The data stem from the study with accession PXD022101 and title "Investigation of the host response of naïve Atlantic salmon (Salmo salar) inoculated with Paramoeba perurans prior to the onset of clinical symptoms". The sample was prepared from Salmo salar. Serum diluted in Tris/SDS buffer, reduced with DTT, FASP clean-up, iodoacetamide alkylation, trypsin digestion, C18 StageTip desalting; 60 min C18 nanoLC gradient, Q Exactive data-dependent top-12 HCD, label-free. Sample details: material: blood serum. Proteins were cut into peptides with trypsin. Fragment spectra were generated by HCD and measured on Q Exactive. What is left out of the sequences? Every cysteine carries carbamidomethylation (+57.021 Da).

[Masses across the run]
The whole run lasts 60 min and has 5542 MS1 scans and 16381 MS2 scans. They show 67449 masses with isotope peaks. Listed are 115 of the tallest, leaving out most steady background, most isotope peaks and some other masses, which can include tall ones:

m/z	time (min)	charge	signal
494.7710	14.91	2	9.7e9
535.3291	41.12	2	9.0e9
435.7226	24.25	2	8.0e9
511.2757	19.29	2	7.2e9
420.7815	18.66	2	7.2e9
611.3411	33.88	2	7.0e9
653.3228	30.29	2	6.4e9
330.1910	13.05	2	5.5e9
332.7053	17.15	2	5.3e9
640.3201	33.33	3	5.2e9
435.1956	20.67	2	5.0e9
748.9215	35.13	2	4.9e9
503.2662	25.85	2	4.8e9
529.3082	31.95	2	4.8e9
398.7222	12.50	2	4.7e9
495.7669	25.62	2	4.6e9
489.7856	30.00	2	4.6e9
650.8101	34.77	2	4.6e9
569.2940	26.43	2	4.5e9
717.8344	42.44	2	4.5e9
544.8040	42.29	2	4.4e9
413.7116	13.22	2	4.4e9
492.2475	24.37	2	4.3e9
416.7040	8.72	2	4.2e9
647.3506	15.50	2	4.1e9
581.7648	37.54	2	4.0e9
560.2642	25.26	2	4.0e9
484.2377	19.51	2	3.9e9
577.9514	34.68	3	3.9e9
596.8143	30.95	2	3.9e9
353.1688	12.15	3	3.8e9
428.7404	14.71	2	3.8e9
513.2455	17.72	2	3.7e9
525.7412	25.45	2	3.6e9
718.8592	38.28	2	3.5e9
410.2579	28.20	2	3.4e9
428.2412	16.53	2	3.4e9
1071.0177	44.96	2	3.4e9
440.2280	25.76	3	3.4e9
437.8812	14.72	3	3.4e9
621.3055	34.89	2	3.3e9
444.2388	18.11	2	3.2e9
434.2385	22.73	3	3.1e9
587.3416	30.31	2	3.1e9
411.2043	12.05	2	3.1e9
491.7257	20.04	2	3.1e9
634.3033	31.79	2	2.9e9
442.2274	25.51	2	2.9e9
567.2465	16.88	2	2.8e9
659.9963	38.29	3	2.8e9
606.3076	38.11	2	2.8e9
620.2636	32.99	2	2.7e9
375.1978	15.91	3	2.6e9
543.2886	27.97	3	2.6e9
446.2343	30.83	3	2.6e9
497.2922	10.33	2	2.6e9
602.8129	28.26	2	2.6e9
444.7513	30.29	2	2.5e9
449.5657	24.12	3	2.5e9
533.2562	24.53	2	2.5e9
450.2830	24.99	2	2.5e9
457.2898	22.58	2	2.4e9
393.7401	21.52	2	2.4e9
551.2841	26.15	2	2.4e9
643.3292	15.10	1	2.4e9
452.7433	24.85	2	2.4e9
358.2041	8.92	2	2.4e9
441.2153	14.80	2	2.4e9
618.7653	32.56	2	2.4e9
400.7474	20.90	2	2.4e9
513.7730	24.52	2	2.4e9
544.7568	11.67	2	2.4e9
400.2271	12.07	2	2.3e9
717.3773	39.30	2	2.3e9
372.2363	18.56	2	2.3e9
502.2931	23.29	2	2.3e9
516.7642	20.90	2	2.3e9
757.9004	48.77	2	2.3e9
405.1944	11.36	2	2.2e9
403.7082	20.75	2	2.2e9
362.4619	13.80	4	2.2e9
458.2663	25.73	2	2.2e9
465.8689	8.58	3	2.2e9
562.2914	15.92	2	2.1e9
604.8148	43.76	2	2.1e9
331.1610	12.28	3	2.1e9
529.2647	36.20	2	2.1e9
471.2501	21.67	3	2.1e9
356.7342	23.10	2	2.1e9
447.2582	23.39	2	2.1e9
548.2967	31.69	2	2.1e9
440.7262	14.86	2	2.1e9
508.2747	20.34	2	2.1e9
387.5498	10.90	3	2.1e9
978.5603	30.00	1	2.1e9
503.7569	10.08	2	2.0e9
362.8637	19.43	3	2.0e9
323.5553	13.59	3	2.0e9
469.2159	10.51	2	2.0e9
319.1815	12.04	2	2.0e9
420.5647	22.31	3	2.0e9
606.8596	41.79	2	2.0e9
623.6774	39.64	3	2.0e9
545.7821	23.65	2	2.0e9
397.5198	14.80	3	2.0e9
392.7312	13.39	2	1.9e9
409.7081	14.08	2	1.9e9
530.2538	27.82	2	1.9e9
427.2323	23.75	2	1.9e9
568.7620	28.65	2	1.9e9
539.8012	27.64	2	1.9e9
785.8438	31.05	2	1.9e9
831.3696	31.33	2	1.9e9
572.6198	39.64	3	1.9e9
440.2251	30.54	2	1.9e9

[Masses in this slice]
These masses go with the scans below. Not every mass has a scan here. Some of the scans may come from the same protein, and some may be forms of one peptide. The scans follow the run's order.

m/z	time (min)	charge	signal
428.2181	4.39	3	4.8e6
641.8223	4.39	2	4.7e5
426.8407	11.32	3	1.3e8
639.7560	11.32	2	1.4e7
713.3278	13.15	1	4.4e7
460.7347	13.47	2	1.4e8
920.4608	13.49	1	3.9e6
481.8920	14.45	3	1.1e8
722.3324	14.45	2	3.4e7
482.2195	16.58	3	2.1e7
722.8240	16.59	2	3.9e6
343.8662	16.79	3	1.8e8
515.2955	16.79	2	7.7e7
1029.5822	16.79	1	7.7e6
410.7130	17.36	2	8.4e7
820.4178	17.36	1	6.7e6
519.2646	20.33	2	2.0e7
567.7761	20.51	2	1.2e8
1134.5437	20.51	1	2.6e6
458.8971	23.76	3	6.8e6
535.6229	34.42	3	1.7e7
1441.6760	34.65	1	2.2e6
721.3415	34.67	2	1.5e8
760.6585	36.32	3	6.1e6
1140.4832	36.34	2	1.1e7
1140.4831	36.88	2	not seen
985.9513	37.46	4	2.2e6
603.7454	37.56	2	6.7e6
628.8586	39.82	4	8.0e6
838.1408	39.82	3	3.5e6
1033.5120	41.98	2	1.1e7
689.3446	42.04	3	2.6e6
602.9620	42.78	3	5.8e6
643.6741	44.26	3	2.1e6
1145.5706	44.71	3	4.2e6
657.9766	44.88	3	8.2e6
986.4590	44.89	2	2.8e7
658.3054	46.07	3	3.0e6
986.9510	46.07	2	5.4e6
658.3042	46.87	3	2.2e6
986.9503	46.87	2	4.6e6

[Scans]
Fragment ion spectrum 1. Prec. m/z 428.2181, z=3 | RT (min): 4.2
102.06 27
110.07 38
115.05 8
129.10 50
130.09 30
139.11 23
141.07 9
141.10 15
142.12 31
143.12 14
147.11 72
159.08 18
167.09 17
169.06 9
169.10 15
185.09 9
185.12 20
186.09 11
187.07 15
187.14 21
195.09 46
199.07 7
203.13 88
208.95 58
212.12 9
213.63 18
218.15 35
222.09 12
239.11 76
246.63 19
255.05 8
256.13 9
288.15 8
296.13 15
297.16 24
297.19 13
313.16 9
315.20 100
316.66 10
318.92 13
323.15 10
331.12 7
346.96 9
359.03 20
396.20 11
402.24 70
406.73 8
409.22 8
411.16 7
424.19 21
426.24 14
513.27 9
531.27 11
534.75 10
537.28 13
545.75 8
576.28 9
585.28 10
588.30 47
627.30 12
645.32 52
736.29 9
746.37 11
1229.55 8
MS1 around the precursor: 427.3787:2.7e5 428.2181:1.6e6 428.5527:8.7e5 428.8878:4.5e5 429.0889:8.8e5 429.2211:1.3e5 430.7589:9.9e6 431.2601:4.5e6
Annotated peaks:
y1: 147.11
y2: 218.15
y3: 315.20
y4: 402.24
y5: 531.27
y6: 588.30
y7: 645.32
y8: 746.37
y12^2: 585.28
b4: 409.22
b5: 537.28
y1-H2O: 129.10
y1-NH3: 130.09
y3-H2O: 297.19
y5-H2O: 513.27
y7-H2O: 627.30
y12-H2O^2: 576.28
a2: 187.14
internal-SPA: 256.13
internal-HGQ: 323.15
internal-GGES: 331.12
internal-THGQ: 424.19
imm(E): 102.06
imm(H): 110.07
Best hit: ITHGQTGGESPAK (secure)
Source protein: Fibronectin (LOC100380696, A0ABM3D8R4)

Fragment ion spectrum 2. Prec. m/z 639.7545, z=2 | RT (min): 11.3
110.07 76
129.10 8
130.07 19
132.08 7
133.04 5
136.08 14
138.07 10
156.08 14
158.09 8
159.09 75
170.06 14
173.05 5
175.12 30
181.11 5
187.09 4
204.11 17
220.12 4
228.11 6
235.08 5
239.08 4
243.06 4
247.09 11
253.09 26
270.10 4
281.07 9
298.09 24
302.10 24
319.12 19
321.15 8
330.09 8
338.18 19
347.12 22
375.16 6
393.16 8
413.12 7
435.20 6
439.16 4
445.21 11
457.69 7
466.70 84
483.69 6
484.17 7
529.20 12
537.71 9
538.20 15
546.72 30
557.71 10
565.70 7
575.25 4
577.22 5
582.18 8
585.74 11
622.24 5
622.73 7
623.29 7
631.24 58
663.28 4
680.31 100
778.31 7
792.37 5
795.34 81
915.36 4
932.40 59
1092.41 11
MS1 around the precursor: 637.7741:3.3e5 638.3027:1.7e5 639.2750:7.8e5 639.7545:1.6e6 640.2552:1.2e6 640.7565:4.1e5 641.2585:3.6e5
Annotated peaks:
y1: 175.12
y2: 338.18
y5: 623.29
y6: 680.31
y7: 795.34
y8: 932.40
y8^2: 466.70
y9^2: 546.72
b2: 347.12
b3: 484.17
y1-NH3: 158.09
y2-NH3: 321.15
y3-NH3: 435.20
y6-NH3: 663.28
y7-NH3: 778.31
y8-NH3: 915.36
y8-H2O^2: 457.69
y9-H2O^2: 537.71
y9-NH3^2: 538.20
a2: 319.12
prec-NH3^2: 631.24
internal-DG: 173.05
internal-HD: 253.09
internal-CH-CO: 270.10
internal-CH: 298.09
internal-CHD: 413.12
imm(H): 110.07
imm(C(cam)): 133.04
imm(Y): 136.08
imm(W): 159.09
Best hit: WCHDGGNNYR (secure)
Source protein: Fibronectin (LOC100380696, A0ABM3D8R4)

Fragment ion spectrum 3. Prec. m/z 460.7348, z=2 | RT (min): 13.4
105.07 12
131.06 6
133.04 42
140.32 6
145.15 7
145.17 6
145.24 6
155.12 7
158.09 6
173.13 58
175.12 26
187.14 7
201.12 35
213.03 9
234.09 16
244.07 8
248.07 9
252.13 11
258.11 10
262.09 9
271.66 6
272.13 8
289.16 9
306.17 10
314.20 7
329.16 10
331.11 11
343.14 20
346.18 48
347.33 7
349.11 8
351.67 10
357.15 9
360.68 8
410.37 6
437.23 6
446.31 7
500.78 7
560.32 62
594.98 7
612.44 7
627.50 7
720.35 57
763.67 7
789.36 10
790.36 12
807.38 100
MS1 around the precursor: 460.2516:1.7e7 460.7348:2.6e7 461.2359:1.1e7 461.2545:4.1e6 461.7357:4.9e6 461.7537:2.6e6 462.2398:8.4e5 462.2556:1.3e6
Annotated peaks:
y1: 175.12
y2: 289.16
y3: 346.18
y5: 560.32
y6: 720.35
y6^2: 360.68
y7: 807.38
b2: 201.12
y1-NH3: 158.09
y2-NH3: 272.13
y3-NH3: 329.16
y5-H2O^2: 271.66
y6-H2O^2: 351.67
y7-NH3: 790.36
b3-H2O: 343.14
a2: 173.13
internal-CT-CO: 234.09
internal-CT-H2O: 244.07
internal-SC: 248.07
internal-CT: 262.09
imm(C(cam)): 133.04
Best hit: ISCTIGNR (secure)
Source protein: Fibronectin (LOC100380696, A0ABM3D8R4)

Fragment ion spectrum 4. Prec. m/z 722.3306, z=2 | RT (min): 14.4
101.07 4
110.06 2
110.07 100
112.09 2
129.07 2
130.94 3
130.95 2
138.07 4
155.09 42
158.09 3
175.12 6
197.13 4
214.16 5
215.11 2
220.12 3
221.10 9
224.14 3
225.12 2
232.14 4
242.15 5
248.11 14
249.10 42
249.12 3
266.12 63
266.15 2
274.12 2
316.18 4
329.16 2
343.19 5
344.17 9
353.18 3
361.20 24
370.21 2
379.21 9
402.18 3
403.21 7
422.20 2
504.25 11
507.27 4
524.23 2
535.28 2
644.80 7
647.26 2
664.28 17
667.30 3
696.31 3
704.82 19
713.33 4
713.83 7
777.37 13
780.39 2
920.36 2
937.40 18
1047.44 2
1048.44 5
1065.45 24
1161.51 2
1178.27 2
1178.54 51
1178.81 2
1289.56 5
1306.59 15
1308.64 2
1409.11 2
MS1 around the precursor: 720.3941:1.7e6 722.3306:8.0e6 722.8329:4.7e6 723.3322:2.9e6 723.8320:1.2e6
Annotated peaks:
y1: 175.12
y2: 232.14
y4: 403.21
y5: 504.25
y6: 664.28
y7: 777.37
y8: 937.40
y9: 1065.45
y10: 1178.54
y11: 1306.59
b2: 266.12
b3: 379.21
b4: 507.27
b5: 667.30
b6: 780.39
y1-NH3: 158.09
y2-NH3: 215.11
y3-NH3: 329.16
y6-NH3: 647.26
y8-NH3: 920.36
y9-H2O: 1047.44
y9-H2O^2: 524.23
y10-NH3: 1161.51
y11-H2O^2: 644.80
b2-H2O: 248.11
b2-NH3: 249.10
b3-H2O: 361.20
prec-H2O^2: 713.33
prec-NH3^2: 713.83
internal-QL-CO: 214.16
internal-QL: 242.15
internal-CL: 274.12
internal-QLQ: 370.21
internal-LQC: 402.18
imm(Q): 101.07
imm(H): 110.07
imm(R-NH3): 112.09
Best hit: HQLQCLCTGNGR (secure)
Source protein: Fibronectin (LOC100380696, A0ABM3D8R4)

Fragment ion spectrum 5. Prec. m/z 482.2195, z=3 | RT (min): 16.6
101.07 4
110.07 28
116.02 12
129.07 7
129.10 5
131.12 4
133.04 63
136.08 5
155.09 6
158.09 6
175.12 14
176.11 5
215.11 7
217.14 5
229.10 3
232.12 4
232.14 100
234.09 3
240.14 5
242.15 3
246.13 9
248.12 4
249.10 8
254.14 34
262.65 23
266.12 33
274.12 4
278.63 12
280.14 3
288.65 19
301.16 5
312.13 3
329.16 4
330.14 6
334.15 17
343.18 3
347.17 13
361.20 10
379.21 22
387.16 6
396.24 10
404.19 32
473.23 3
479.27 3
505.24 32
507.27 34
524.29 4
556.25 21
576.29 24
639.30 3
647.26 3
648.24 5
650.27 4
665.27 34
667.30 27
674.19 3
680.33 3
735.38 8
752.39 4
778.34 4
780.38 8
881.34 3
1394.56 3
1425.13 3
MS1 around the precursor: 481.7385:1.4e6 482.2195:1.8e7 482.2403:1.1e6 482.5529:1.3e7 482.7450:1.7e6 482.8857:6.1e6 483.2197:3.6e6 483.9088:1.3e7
Against scan 4, the neutral mass is about 0.99 Da heavier. The peaks in common include scan 4's b2, b3, b4, b5, b6, y1 and y2. Shifted by that mass: scan 4's y4 to 404.19, y5 to 505.24, y6 to 665.27.
Annotated peaks:
y1: 175.12
y2: 232.14
y3: 347.17
y4: 404.19
y5: 505.24
y6: 665.27
b2: 266.12
b3: 379.21
b4: 507.27
b4^2: 254.14
b5: 667.30
b5^2: 334.15
b6: 780.38
y1-NH3: 158.09
y2-NH3: 215.11
y3-H2O: 329.16
y3-NH3: 330.14
y4-NH3: 387.16
y6-H2O: 647.26
y6-NH3: 648.24
b2-H2O: 248.12
b2-NH3: 249.10
b3-H2O: 361.20
b5-NH3: 650.27
a4: 479.27
a6: 752.39
internal-QL: 242.15
internal-CL-CO: 246.13
internal-CL: 274.12
imm(Q): 101.07
imm(H): 110.07
imm(C(cam)): 133.04
Best hit: HQLQCLCTGN[+0.9840]GR (secure)
Source protein: Fibronectin (LOC100380696, A0ABM3D8R4)

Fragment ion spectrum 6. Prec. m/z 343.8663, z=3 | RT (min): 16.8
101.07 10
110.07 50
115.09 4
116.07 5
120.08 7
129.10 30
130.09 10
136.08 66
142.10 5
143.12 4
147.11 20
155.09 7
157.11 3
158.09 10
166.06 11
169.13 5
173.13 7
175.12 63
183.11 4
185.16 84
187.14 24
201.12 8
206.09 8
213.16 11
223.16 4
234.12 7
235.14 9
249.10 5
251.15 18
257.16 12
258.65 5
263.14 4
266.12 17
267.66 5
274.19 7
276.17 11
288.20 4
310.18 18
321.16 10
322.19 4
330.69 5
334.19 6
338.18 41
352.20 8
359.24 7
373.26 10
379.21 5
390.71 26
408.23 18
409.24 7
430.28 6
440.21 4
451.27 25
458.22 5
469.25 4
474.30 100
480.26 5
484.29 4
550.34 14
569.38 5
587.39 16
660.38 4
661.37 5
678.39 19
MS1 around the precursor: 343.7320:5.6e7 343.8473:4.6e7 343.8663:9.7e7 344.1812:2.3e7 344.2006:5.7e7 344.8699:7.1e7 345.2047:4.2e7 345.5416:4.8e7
Annotated peaks:
y1: 175.12
y2: 338.18
y3: 451.27
y4: 550.34
y5: 678.39
y6^2: 408.23
b3: 352.20
b4: 480.26
y1-H2O: 157.11
y1-NH3: 158.09
y2-NH3: 321.16
y5-NH3: 661.37
b3-H2O: 334.19
a2: 187.14
internal-IHQ: 379.21
imm(Q): 101.07
imm(H): 110.07
imm(Y): 136.08
Best hit: TIHQVLYR (secure)
Source protein: Fibronectin (LOC100380696, A0ABM3D8R4)

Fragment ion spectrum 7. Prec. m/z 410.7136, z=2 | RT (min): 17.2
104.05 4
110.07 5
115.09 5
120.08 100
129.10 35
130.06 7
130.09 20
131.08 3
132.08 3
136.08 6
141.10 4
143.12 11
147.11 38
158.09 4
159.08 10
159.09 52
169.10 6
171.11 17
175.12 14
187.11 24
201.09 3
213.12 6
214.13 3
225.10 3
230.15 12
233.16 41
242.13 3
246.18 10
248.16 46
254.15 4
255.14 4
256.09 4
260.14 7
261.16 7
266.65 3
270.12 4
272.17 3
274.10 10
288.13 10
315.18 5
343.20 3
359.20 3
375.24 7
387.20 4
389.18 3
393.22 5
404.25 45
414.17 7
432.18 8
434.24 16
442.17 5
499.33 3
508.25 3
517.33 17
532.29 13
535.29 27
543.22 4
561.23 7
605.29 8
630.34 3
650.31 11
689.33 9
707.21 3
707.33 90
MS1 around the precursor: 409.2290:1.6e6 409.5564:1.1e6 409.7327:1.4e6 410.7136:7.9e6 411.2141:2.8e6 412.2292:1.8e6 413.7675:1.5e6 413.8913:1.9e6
Annotated peaks:
y1: 147.11
y2: 248.16
y3: 434.24
y4: 535.29
y5: 650.31
y6: 707.33
b2: 171.11
y1-H2O: 129.10
y1-NH3: 130.09
y2-H2O: 230.15
y6-H2O: 689.33
a2: 143.12
internal-GDT-H2O: 256.09
internal-TW-CO: 260.14
internal-TW-H2O: 270.12
internal-GDT: 274.10
internal-TW: 288.13
internal-TWT: 389.18
imm(W): 159.09
Best hit: IGDTWTK (secure)
Source protein: Fibronectin (LOC100380696, A0ABM3D8R4)

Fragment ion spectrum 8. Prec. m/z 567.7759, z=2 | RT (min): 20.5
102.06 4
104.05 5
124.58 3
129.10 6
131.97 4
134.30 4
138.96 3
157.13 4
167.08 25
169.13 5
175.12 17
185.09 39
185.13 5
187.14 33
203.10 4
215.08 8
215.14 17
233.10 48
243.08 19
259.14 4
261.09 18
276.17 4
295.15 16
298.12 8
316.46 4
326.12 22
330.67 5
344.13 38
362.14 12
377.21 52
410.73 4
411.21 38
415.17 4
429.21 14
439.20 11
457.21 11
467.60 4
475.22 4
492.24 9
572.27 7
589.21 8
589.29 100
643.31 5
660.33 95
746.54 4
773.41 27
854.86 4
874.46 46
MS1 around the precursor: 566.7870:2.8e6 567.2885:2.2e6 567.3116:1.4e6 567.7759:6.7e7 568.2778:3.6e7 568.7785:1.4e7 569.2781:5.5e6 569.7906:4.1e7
Annotated peaks:
y1: 175.12
y2: 276.17
y3: 377.21
y4: 492.24
y5: 589.29
y5^2: 295.15
y6: 660.33
y6^2: 330.67
y7: 773.41
y8: 874.46
b2: 261.09
b3: 362.14
b4: 475.22
b6: 643.31
y5-NH3: 572.27
b2-H2O: 243.08
b3-H2O: 344.13
b4-H2O: 457.21
a1: 102.06
a2: 233.10
internal-IA-CO: 157.13
internal-TT-H2O: 185.09
internal-IA: 185.13
internal-TI-CO: 187.14
internal-TT: 203.10
internal-TI: 215.14
imm(M): 104.05
Best hit: EMTIAPDTTR (secure)
Source protein: Fibronectin (LOC100380696, A0ABM3D8R4)

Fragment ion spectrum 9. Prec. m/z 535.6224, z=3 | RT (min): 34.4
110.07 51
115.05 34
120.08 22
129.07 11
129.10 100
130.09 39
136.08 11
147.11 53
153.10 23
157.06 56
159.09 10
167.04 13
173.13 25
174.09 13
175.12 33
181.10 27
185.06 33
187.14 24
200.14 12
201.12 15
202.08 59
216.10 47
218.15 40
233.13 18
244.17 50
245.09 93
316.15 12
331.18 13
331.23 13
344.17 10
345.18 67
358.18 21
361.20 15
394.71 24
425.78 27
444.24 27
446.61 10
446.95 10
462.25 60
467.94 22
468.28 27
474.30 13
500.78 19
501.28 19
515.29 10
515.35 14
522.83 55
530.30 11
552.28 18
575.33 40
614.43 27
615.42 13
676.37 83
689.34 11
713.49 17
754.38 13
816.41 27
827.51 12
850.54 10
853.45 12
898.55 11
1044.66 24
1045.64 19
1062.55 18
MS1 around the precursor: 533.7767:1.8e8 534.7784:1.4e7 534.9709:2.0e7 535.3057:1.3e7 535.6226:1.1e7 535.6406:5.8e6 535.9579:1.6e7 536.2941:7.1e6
Annotated peaks:
y1: 175.12
y2: 361.20
y3: 462.25
y4: 575.33
y5: 676.37
y9: 1062.55
b2: 201.12
b3: 316.15
b8: 816.41
y2-NH3: 344.17
a2: 173.13
imm(W): 159.09
Best hit: ISDVKDSAITLTWR (probable)
Source protein: a variant or close relative of Fibronectin (LOC100380696, A0ABM3D8R4)
Probably co-isolated: SNPM[+15.9949]LPPHVVLAIAK [z=3] - y1 147.11, b2 202.08, y2 218.15, y3 331.23, y5 515.35, y7 713.49, y10 1044.66

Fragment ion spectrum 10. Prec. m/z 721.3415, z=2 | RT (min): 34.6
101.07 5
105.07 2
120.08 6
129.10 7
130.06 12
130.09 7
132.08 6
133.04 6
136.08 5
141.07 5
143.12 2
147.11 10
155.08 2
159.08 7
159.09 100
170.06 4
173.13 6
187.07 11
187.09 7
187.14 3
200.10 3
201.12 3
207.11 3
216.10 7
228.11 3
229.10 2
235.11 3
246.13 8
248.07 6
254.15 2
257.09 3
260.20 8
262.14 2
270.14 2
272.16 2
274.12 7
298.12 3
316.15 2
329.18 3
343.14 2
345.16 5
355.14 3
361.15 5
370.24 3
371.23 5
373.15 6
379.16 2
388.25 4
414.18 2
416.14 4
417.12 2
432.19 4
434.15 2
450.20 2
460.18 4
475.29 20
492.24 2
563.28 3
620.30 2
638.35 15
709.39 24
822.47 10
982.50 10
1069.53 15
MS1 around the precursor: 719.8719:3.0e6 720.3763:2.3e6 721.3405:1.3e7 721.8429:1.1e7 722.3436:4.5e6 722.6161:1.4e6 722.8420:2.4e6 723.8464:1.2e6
Annotated peaks:
y1: 147.11
y2: 260.20
y3: 388.25
y4: 475.29
y5: 638.35
y6: 709.39
y7: 822.47
y8: 982.50
y9: 1069.53
b2: 187.07
b3: 373.15
b4: 460.18
y1-H2O: 129.10
y1-NH3: 130.09
y3-H2O: 370.24
y3-NH3: 371.23
b3-H2O: 355.14
a2: 159.08
a3: 345.16
a4: 432.19
internal-AY-CO: 207.11
internal-SQ: 216.10
internal-AY: 235.11
internal-SC: 248.07
internal-WS: 274.12
internal-SQL: 329.18
internal-SCI: 361.15
internal-YSQ: 379.16
internal-WSC-H2O: 416.14
internal-WSC: 434.15
internal-AYSQ: 450.20
internal-YSQL: 492.24
imm(Q): 101.07
imm(C(cam)): 133.04
imm(Y): 136.08
imm(W): 159.09
Best hit: GEWSCIAYSQLK (secure)
Source protein: Fibronectin (LOC100380696, A0ABM3D8R4)

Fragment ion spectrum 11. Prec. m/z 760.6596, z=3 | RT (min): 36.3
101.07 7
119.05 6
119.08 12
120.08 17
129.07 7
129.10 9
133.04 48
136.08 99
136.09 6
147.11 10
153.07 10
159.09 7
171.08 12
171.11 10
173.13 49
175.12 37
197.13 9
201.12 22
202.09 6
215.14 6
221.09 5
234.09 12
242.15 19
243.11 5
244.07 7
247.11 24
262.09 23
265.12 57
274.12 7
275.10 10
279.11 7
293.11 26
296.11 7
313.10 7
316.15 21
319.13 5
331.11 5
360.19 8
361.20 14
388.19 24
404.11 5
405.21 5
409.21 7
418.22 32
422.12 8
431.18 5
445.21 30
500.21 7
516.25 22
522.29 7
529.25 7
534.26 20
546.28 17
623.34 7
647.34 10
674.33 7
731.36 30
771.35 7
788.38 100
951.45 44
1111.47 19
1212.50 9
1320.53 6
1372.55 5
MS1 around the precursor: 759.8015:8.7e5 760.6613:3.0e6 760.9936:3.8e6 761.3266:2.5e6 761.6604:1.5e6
Annotated peaks:
y1: 175.12
y2: 361.20
y3: 418.22
y4: 546.28
y5: 674.33
y6: 731.36
y7: 788.38
y8: 951.45
y9: 1111.47
y11: 1372.55
b2: 293.11
b5: 534.26
b6: 647.34
y4-NH3: 529.25
y7-NH3: 771.35
b2-H2O: 275.10
b3-H2O: 388.19
b4-H2O: 445.21
b5-H2O: 516.25
a2: 265.12
internal-GA: 129.07
internal-LG: 171.11
internal-YG: 221.09
internal-CT-CO: 234.09
internal-LGA: 242.15
internal-GGQ: 243.11
internal-CT-H2O: 244.07
internal-CT: 262.09
internal-IC: 274.12
internal-CTC-H2O: 404.11
internal-YLGA: 405.21
internal-CTC: 422.12
imm(Q): 101.07
imm(C(cam)): 133.04
imm(Y): 136.08
imm(W): 159.09
Best hit: EYLGAICTCTCYGGQQGWR (secure)
Source protein: Fibronectin (LOC100380696, A0ABM3D8R4)

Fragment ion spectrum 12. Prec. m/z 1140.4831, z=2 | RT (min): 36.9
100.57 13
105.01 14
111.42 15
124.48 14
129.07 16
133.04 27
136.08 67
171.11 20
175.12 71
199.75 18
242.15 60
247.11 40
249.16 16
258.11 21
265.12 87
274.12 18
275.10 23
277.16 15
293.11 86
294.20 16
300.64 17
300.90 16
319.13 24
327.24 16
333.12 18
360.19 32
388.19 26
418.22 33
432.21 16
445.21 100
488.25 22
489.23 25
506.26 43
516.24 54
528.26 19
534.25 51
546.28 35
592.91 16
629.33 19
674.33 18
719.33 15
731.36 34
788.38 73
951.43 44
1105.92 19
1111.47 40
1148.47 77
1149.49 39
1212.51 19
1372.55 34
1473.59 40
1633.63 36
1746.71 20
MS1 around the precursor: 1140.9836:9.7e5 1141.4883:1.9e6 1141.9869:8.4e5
Same neutral mass as scan 11, at another charge. Shared peaks include scan 11's y3, y4, y5, y6, y7, y8, y9 and y11.
Annotated peaks:
y1: 175.12
y3: 418.22
y4: 546.28
y5: 674.33
y6: 731.36
y7: 788.38
y8: 951.43
y9: 1111.47
y10: 1212.51
y11: 1372.55
y12: 1473.59
y13: 1633.63
y14: 1746.71
b2: 293.11
b5: 534.25
y4-H2O: 528.26
b2-H2O: 275.10
b3-H2O: 388.19
b4-H2O: 445.21
b5-H2O: 516.24
b6-H2O: 629.33
a2: 265.12
a5: 506.26
internal-GA: 129.07
internal-LG: 171.11
internal-LGA: 242.15
internal-YL-CO: 249.16
internal-IC: 274.12
internal-YL: 277.16
imm(C(cam)): 133.04
imm(Y): 136.08
Best hit: EYLGAICTCTCYGGQQGWR (secure)
Source protein: Fibronectin (LOC100380696, A0ABM3D8R4)

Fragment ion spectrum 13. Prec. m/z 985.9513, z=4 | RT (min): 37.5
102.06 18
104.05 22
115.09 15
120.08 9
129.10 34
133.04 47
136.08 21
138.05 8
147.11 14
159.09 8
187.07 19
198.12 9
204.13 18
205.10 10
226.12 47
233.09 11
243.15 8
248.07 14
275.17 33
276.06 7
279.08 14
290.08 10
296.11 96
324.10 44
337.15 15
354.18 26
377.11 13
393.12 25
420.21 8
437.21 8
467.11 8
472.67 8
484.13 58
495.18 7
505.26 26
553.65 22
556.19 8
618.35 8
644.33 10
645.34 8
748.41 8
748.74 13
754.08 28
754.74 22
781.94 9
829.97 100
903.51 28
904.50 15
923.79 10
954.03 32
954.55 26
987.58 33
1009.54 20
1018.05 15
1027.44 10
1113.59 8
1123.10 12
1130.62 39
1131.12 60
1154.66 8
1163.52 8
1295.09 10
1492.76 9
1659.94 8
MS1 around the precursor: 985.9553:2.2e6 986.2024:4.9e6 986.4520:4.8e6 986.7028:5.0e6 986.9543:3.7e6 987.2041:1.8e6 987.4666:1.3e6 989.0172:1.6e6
Annotated peaks:
y1: 147.11
y2: 204.13
y3: 275.17
y5: 505.26
y6: 618.35
y11: 1154.66
y16^2: 829.97
y16^3: 553.65
y17^2: 903.51
y18^2: 954.03
y19^2: 1018.05
y21^2: 1130.62
y21^3: 754.08
b2: 324.10
b3: 484.13
y1-H2O: 129.10
y19-NH3^2: 1009.54
a1: 133.04
a2: 296.11
internal-GE: 187.07
internal-PQ-CO: 198.12
internal-PQ: 226.12
internal-SC: 248.07
internal-CE: 290.08
internal-PQQ: 354.18
internal-SCE: 377.11
imm(E): 102.06
imm(M): 104.05
imm(F): 120.08
imm(Y): 136.08
y21^2+i: 1131.12
Best hit: CYCYGNGIGEMSCEPQQTFPGGHRPVQVIITEAGK (probable)
Source protein: Fibronectin (LOC100380696, A0ABM3D8R4)

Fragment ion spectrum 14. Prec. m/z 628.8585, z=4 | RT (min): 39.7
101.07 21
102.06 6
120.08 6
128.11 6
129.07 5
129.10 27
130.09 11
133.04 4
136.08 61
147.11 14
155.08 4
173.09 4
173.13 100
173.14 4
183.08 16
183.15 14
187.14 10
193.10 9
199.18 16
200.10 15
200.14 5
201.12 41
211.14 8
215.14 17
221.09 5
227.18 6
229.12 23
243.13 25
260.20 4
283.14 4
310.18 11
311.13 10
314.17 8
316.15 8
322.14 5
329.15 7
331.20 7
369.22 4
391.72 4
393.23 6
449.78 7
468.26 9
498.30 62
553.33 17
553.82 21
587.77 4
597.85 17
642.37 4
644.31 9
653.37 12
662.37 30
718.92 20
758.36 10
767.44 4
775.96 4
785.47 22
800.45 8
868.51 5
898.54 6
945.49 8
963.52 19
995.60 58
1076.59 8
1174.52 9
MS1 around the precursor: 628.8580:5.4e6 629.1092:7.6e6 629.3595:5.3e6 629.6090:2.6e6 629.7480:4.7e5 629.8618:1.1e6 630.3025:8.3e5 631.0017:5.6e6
Annotated peaks:
y1: 147.11
y2: 260.20
y8: 785.47
y8^2: 393.23
y9: 898.54
y9^2: 449.78
y10: 995.60
y10^2: 498.30
y12^2: 597.85
y13^2: 662.37
y14^2: 718.92
b2: 200.14
b6: 642.37
b8: 800.45
b9: 963.52
b10: 1076.59
y1-H2O: 129.10
y1-NH3: 130.09
y11-H2O^2: 553.33
y11-NH3^2: 553.82
y13-H2O^2: 653.37
b8-H2O^2: 391.72
b9-H2O: 945.49
internal-PL-CO: 183.15
internal-TI-CO: 187.14
internal-GY-CO: 193.10
internal-LI-CO: 199.18
internal-AQ: 200.10
internal-VE-CO: 201.12
internal-PL: 211.14
internal-TI: 215.14
internal-GY: 221.09
internal-LI: 227.18
internal-VE: 229.12
internal-IE: 243.13
internal-EAQ-H2O: 311.13
internal-IEA: 314.17
internal-TGY: 322.14
internal-EAQ: 329.15
imm(Q): 101.07
imm(E): 102.06
imm(Y): 136.08
Best hit: AKVETITGYLIEAQPLGGSRPAIK (secure)
Source protein: Fibronectin (LOC100380696, A0ABM3D8R4)

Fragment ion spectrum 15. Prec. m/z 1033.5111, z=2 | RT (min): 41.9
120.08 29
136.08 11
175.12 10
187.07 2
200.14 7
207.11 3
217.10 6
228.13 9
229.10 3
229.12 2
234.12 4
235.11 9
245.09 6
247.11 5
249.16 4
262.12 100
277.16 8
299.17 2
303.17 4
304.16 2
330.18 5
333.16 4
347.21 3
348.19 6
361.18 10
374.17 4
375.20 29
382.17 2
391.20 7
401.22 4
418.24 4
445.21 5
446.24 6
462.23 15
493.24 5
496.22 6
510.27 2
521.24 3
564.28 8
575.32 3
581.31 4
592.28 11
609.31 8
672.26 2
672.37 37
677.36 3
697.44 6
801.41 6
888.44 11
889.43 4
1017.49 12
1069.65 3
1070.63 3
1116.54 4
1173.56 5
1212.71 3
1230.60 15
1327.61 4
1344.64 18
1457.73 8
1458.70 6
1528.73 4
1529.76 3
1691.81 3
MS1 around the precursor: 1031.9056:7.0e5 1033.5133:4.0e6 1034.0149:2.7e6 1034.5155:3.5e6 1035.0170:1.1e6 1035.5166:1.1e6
Annotated peaks:
y1: 175.12
y2: 304.16
y3: 361.18
y4: 462.23
y5: 575.32
y6: 672.37
y7: 801.41
y8: 888.44
y9: 1017.49
y10: 1116.54
y11: 1173.56
y12: 1230.60
y13: 1344.64
y14: 1457.73
y15: 1528.73
y16: 1691.81
b2: 262.12
b3: 375.20
b5: 609.31
y4-NH3: 445.21
y13-NH3: 1327.61
b2-NH3: 245.09
b4-NH3: 521.24
b5-NH3: 592.28
a2: 234.12
a3: 347.21
a5: 581.31
internal-GE: 187.07
internal-NI-CO: 200.14
internal-YA-CO: 207.11
internal-NI: 228.13
internal-NGG: 229.10
internal-VE: 229.12
internal-YA: 235.11
internal-IY-CO: 249.16
internal-IY: 277.16
internal-AIN: 299.17
internal-IYA: 348.19
internal-NIY: 391.20
imm(F): 120.08
imm(Y): 136.08
Best hit: FNIYAINGGVESEPLTGER (secure)
Source protein: Fibronectin (LOC100380696, A0ABM3D8R4)

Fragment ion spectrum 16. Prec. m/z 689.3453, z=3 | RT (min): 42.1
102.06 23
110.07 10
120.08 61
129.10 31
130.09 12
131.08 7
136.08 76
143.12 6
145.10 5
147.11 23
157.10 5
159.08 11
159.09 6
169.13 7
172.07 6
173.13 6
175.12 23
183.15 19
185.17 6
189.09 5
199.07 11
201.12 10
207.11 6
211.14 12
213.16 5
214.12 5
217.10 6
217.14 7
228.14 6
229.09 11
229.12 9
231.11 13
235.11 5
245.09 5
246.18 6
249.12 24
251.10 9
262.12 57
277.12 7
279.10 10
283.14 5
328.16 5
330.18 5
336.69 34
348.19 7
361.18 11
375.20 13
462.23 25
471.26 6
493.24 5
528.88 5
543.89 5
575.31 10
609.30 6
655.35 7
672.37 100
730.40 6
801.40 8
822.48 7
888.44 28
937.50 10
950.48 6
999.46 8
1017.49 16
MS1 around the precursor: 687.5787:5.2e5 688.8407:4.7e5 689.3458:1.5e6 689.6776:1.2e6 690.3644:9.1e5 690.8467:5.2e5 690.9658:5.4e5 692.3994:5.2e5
The same neutral mass as scan 15, at another charge and at about the same time. The peaks in common include scan 15's y1, y3, y4, y5, y6, y7, y8 and y9.
Annotated peaks:
y1: 175.12
y3: 361.18
y4: 462.23
y5: 575.31
y6: 672.37
y6^2: 336.69
y7: 801.40
y8: 888.44
y9: 1017.49
b2: 262.12
b3: 375.20
b5: 609.30
b9: 950.48
y6-NH3: 655.35
y9-H2O: 999.46
b2-NH3: 245.09
internal-GV-CO: 129.10
internal-TG-CO: 131.08
internal-GV: 157.10
internal-TG: 159.08
internal-NG: 172.07
internal-PL-CO: 183.15
internal-VE-CO: 201.12
internal-YA-CO: 207.11
internal-PL: 211.14
internal-GGV: 214.12
internal-NI: 228.14
internal-NGG: 229.09
internal-VE: 229.12
internal-YA: 235.11
internal-NGGV: 328.16
internal-IYA: 348.19
imm(E): 102.06
imm(F): 120.08
imm(Y): 136.08
Best hit: FNIYAINGGVESEPLTGER (secure)
Source protein: Fibronectin (LOC100380696, A0ABM3D8R4)

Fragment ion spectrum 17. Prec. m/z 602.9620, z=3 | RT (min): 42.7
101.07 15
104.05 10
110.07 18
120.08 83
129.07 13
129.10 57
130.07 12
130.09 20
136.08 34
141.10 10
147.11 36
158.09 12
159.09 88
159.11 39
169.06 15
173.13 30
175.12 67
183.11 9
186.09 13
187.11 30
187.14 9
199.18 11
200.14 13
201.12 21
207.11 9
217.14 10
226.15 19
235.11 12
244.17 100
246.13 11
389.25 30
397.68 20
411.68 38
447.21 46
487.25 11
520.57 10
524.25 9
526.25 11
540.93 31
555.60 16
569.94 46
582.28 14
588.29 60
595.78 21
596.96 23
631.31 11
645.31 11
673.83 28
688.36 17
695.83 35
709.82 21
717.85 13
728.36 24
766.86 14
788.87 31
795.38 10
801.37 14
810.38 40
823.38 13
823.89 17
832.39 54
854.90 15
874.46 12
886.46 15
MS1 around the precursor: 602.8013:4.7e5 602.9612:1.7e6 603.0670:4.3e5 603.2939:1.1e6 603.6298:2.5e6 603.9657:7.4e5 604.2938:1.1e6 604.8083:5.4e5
Annotated peaks: -
Best hit: not identified

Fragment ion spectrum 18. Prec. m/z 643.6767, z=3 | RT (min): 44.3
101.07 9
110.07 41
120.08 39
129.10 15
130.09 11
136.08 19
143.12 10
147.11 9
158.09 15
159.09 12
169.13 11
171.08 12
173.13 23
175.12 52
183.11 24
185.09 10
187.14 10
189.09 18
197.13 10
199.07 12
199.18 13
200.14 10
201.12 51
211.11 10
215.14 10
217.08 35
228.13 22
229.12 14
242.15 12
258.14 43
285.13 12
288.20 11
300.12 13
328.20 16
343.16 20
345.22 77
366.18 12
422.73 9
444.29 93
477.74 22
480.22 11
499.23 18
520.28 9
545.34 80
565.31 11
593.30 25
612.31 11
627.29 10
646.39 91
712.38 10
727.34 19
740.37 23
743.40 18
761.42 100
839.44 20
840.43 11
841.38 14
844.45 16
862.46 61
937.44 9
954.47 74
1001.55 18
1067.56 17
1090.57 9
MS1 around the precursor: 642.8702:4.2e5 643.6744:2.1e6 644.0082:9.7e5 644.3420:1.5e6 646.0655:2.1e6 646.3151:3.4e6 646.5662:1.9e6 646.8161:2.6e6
Annotated peaks:
y1: 175.12
y2: 288.20
y3: 345.22
y4: 444.29
y5: 545.34
y6: 646.39
y7: 761.42
y8: 862.46
y10: 1090.57
b2: 228.13
b3: 343.16
b5: 593.30
b6: 740.37
b7: 839.44
b8: 954.47
b8^2: 477.74
b9: 1067.56
y1-NH3: 158.09
y3-NH3: 328.20
y7-H2O: 743.40
y8-H2O: 844.45
y8-H2O^2: 422.73
b2-NH3: 211.11
b8-NH3: 937.44
a2: 200.14
a5: 565.31
a6: 712.38
internal-TV-CO: 173.13
internal-TV-H2O: 183.11
internal-IT-CO: 187.14
internal-TD-CO: 189.09
internal-IT-H2O: 197.13
internal-TD-H2O: 199.07
internal-TV: 201.12
internal-IT: 215.14
internal-TD: 217.08
internal-DL: 229.12
internal-TVG: 258.14
internal-HF: 285.13
internal-DLH: 366.18
internal-NDLH: 480.22
internal-HFVD: 499.23
imm(H): 110.07
imm(F): 120.08
Best hit: LNDLHFVDITDTTVGLR (secure)
Source protein: Fibronectin (LOC100380696, A0ABM3D8R4)

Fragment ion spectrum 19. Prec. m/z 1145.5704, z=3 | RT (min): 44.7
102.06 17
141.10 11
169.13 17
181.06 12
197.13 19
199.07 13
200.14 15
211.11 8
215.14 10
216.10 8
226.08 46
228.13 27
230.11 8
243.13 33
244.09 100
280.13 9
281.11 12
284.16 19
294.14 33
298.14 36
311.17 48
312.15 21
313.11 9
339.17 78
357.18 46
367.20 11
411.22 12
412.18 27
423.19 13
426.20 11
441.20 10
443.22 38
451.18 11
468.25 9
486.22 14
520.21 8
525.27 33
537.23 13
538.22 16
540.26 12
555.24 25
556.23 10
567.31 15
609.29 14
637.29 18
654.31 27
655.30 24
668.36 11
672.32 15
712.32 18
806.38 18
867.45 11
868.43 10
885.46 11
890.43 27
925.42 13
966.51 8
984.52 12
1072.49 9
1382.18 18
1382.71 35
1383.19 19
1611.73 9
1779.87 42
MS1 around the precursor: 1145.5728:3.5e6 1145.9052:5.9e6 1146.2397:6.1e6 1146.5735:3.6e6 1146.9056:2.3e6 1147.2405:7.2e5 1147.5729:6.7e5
Annotated peaks:
y3: 443.22
y5: 655.30
y6: 712.32
y9: 925.42
y10: 1072.49
y15^2: 806.38
y17: 1779.87
y17^2: 890.43
y27^2: 1382.18
b2: 244.09
b3: 357.18
b4: 486.22
b6: 672.32
b8: 868.43
y3-NH3: 426.20
y5-H2O: 637.29
b2-H2O: 226.08
b3-H2O: 339.17
b5-H2O: 555.24
b5-NH3: 556.23
b6-H2O: 654.31
a1: 102.06
a2: 216.10
internal-VP-CO: 169.13
internal-VP: 197.13
internal-NL-CO: 200.14
internal-LE-CO: 215.14
internal-NL: 228.13
internal-TQ: 230.11
internal-LE: 243.13
internal-SVP: 284.16
internal-GVGP: 311.17
internal-PAPT: 367.20
Best hit: ENLESVPVSTTVTQAVPAPTNLNFGGVGPDHMR (probable)
Source protein: a variant or close relative of Fibronectin (LOC100380696, A0ABM3D8R4)

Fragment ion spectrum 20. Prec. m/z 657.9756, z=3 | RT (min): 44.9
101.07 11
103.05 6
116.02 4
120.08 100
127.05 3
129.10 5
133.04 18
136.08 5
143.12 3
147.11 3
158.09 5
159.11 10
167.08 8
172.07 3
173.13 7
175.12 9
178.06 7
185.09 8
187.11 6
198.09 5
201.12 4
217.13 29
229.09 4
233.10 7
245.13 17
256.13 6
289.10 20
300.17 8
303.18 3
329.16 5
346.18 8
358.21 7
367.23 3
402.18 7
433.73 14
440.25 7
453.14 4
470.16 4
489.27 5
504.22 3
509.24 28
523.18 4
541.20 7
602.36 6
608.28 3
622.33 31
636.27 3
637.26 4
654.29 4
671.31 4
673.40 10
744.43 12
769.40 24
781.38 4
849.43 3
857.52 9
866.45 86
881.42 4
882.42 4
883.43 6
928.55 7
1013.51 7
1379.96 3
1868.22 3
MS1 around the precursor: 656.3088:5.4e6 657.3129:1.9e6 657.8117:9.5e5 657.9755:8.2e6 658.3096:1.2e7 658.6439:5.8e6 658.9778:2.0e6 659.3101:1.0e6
Annotated peaks:
y1: 175.12
y3: 346.18
y4: 509.24
y5: 622.33
y6: 769.40
y7: 866.45
y7^2: 433.73
y8: 1013.51
b3: 229.09
b8: 671.31
y1-NH3: 158.09
y3-NH3: 329.16
y7-NH3: 849.43
b6-NH3: 470.16
b7-NH3: 541.20
b8-NH3: 654.29
internal-GN: 172.07
internal-FP-CO: 217.13
internal-FP: 245.13
internal-CQ: 289.10
internal-PFL: 358.21
internal-LCQ: 402.18
imm(Q): 101.07
imm(F): 120.08
imm(C(cam)): 133.04
imm(Y): 136.08
Best hit: GGNSNGALCQFPFLYNGR (secure)
Source protein: Fibronectin (LOC100380696, A0ABM3D8R4)

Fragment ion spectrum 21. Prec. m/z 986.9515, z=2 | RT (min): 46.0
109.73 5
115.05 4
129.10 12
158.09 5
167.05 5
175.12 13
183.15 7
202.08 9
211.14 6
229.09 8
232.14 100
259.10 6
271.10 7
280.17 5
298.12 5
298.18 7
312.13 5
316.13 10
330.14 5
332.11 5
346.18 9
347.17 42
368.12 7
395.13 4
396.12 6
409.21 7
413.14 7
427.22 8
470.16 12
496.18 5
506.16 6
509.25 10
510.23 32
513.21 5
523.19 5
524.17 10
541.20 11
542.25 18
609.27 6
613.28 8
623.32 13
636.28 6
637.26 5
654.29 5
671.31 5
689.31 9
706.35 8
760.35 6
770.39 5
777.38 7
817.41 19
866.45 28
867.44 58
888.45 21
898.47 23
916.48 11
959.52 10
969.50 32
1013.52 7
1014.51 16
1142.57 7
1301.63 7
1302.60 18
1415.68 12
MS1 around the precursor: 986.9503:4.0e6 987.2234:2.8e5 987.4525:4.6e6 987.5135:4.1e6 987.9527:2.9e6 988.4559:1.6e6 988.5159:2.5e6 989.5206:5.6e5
Against scan 20, the neutral mass is about 0.98 Da heavier. Recurring here: scan 20's b3, b8 and y1. Shifted by that mass: scan 20's y3 to 347.17, y4 to 510.23, y5 to 623.32, y6 to 770.39, y7 to 867.44.
Annotated peaks:
y1: 175.12
y2: 232.14
y3: 347.17
y4: 510.23
y5: 623.32
y6: 770.39
y7: 867.44
y8: 1014.51
y9: 1142.57
y10: 1302.60
y11: 1415.68
b2: 115.05
b3: 229.09
b4: 316.13
b8: 671.31
y1-NH3: 158.09
y3-NH3: 330.14
b4-H2O: 298.12
b5-NH3: 413.14
b6-NH3: 470.16
b7-NH3: 541.20
b8-NH3: 654.29
internal-NS: 202.08
internal-GNS: 259.10
Best hit: GGNSNGALCQFPFLYN[+0.9840]GR (secure)
Source protein: Fibronectin (LOC100380696, A0ABM3D8R4)

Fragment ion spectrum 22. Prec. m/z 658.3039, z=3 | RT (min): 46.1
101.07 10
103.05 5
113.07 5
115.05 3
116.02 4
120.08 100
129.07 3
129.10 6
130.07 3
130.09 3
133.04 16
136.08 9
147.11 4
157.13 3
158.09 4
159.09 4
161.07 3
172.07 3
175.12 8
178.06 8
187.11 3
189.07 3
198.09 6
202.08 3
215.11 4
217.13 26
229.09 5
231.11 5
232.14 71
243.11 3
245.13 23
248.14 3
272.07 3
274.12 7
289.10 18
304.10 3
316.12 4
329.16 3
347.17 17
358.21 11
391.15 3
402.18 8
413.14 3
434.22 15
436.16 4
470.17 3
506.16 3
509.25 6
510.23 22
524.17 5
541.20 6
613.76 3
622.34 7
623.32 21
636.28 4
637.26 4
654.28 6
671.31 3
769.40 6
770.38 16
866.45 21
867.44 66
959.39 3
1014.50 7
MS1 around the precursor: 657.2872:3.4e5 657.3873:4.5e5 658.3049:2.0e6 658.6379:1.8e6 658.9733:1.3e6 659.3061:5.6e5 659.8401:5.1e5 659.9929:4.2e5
The same neutral mass as scan 21, at another charge and at about the same time. The peaks in common include that scan's y1, y2, y3, y4, y5, y6, y7 and y8.
Annotated peaks:
y1: 175.12
y2: 232.14
y3: 347.17
y4: 510.23
y5: 623.32
y6: 770.38
y7: 867.44
y7^2: 434.22
y8: 1014.50
b2: 115.05
b3: 229.09
b4: 316.12
b8: 671.31
y1-NH3: 158.09
y2-NH3: 215.11
y3-H2O: 329.16
b5-NH3: 413.14
b6-NH3: 470.17
b7-NH3: 541.20
b8-NH3: 654.28
internal-GA: 129.07
internal-GN: 172.07
internal-NS: 202.08
internal-FP-CO: 217.13
internal-NGA: 243.11
internal-FP: 245.13
internal-LC: 274.12
internal-CQ: 289.10
internal-PFL: 358.21
internal-LCQ: 402.18
internal-CQF: 436.16
imm(Q): 101.07
imm(F): 120.08
imm(C(cam)): 133.04
imm(Y): 136.08
Best hit: GGNSNGALCQFPFLYN[+0.9840]GR (secure)
Source protein: Fibronectin (LOC100380696, A0ABM3D8R4)

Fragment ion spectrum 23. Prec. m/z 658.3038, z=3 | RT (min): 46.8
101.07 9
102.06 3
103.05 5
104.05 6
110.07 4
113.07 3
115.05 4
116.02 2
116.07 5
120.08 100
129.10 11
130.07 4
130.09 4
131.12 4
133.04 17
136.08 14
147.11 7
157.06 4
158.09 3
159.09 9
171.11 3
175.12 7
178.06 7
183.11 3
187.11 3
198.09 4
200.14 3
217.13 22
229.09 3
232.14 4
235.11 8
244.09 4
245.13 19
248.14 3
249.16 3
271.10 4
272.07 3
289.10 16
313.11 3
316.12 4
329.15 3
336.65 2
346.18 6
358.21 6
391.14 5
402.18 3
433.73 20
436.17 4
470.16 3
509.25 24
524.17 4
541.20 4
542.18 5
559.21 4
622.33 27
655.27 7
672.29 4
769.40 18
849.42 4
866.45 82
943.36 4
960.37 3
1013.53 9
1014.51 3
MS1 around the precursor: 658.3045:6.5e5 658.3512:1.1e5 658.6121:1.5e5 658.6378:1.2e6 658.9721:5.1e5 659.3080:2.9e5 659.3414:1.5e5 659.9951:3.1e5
The same precursor as scan 22. A modification may sit on another residue here, which would move the fragments between the two sites. Recurring here: that scan's b2, b3, b4, y1 and y2.
Annotated peaks:
y1: 175.12
y2: 232.14
y3: 346.18
y4: 509.25
y5: 622.33
y6: 769.40
y7: 866.45
y7^2: 433.73
y8: 1013.53
b2: 115.05
b3: 229.09
b4: 316.12
b7: 559.21
b8: 672.29
y1-NH3: 158.09
y3-NH3: 329.15
y7-NH3: 849.42
b6-H2O: 470.16
b7-H2O: 541.20
b7-NH3: 542.18
b8-NH3: 655.27
b10-NH3: 943.36
internal-FP-CO: 217.13
internal-N[+0.9840]GA: 244.09
internal-FP: 245.13
internal-CQ: 289.10
internal-PFL: 358.21
internal-LCQ: 402.18
internal-CQF: 436.17
imm(Q): 101.07
imm(F): 120.08
imm(C(cam)): 133.04
imm(Y): 136.08
Best hit: GGNSN[+0.9840]GALCQFPFLYNGR (probable)
Source protein: Fibronectin (LOC100380696, A0ABM3D8R4)

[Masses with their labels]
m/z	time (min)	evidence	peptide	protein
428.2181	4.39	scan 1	ITHGQTGGESPAK	Fibronectin (A0ABM3D8R4)
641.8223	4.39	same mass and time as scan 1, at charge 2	ITHGQTGGESPAK	Fibronectin (A0ABM3D8R4)
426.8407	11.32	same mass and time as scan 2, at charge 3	WCHDGGNNYR	Fibronectin (A0ABM3D8R4)
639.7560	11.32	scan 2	WCHDGGNNYR	Fibronectin (A0ABM3D8R4)
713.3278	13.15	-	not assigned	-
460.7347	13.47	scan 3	ISCTIGNR	Fibronectin (A0ABM3D8R4)
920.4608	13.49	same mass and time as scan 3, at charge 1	ISCTIGNR	Fibronectin (A0ABM3D8R4)
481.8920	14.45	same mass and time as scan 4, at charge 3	HQLQCLCTGNGR	Fibronectin (A0ABM3D8R4)
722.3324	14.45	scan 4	HQLQCLCTGNGR	Fibronectin (A0ABM3D8R4)
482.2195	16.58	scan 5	HQLQCLCTGN[+0.9840]GR	Fibronectin (A0ABM3D8R4)
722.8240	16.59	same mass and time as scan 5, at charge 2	HQLQCLCTGN[+0.9840]GR	Fibronectin (A0ABM3D8R4)
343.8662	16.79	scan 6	TIHQVLYR	Fibronectin (A0ABM3D8R4)
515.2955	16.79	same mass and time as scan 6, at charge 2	TIHQVLYR	Fibronectin (A0ABM3D8R4)
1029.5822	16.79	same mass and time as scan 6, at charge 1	TIHQVLYR	Fibronectin (A0ABM3D8R4)
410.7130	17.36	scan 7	IGDTWTK	Fibronectin (A0ABM3D8R4)
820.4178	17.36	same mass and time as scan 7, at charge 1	IGDTWTK	Fibronectin (A0ABM3D8R4)
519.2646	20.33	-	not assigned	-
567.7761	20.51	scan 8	EMTIAPDTTR	Fibronectin (A0ABM3D8R4)
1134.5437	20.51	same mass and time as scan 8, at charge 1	EMTIAPDTTR	Fibronectin (A0ABM3D8R4)
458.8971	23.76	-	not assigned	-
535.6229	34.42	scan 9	ISDVKDSAITLTWR	a variant or close relative of Fibronectin (A0ABM3D8R4)
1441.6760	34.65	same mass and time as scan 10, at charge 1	GEWSCIAYSQLK	Fibronectin (A0ABM3D8R4)
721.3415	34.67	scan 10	GEWSCIAYSQLK	Fibronectin (A0ABM3D8R4)
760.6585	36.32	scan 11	EYLGAICTCTCYGGQQGWR	Fibronectin (A0ABM3D8R4)
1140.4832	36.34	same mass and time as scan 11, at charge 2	EYLGAICTCTCYGGQQGWR	Fibronectin (A0ABM3D8R4)
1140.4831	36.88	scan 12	EYLGAICTCTCYGGQQGWR	Fibronectin (A0ABM3D8R4)
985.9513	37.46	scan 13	CYCYGNGIGEMSCEPQQTFPGGHRPVQVIITEAGK	Fibronectin (A0ABM3D8R4)
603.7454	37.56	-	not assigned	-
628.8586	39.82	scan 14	AKVETITGYLIEAQPLGGSRPAIK	Fibronectin (A0ABM3D8R4)
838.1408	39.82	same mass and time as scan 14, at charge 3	AKVETITGYLIEAQPLGGSRPAIK	Fibronectin (A0ABM3D8R4)
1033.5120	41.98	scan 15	FNIYAINGGVESEPLTGER	Fibronectin (A0ABM3D8R4)
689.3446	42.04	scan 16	FNIYAINGGVESEPLTGER	Fibronectin (A0ABM3D8R4)
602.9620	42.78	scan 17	not assigned	-
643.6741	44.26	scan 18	LNDLHFVDITDTTVGLR	Fibronectin (A0ABM3D8R4)
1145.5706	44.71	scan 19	ENLESVPVSTTVTQAVPAPTNLNFGGVGPDHMR	a variant or close relative of Fibronectin (A0ABM3D8R4)
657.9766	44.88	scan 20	GGNSNGALCQFPFLYNGR	Fibronectin (A0ABM3D8R4)
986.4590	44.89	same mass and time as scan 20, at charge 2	GGNSNGALCQFPFLYNGR	Fibronectin (A0ABM3D8R4)
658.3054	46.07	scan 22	GGNSNGALCQFPFLYN[+0.9840]GR	Fibronectin (A0ABM3D8R4)
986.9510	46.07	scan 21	GGNSNGALCQFPFLYN[+0.9840]GR	Fibronectin (A0ABM3D8R4)
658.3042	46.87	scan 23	GGNSN[+0.9840]GALCQFPFLYNGR	Fibronectin (A0ABM3D8R4)
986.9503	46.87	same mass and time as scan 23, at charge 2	GGNSN[+0.9840]GALCQFPFLYNGR	Fibronectin (A0ABM3D8R4)

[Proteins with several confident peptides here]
- Scans 1, 2, 3, 4, 5, 6, 7, 8, 9, 10, 11, 12, 13, 14, 15, 16, 18, 19, 20, 21, 22 and 23: 16 peptides of Fibronectin (LOC100380696, A0ABM3D8R4) or of its close relatives.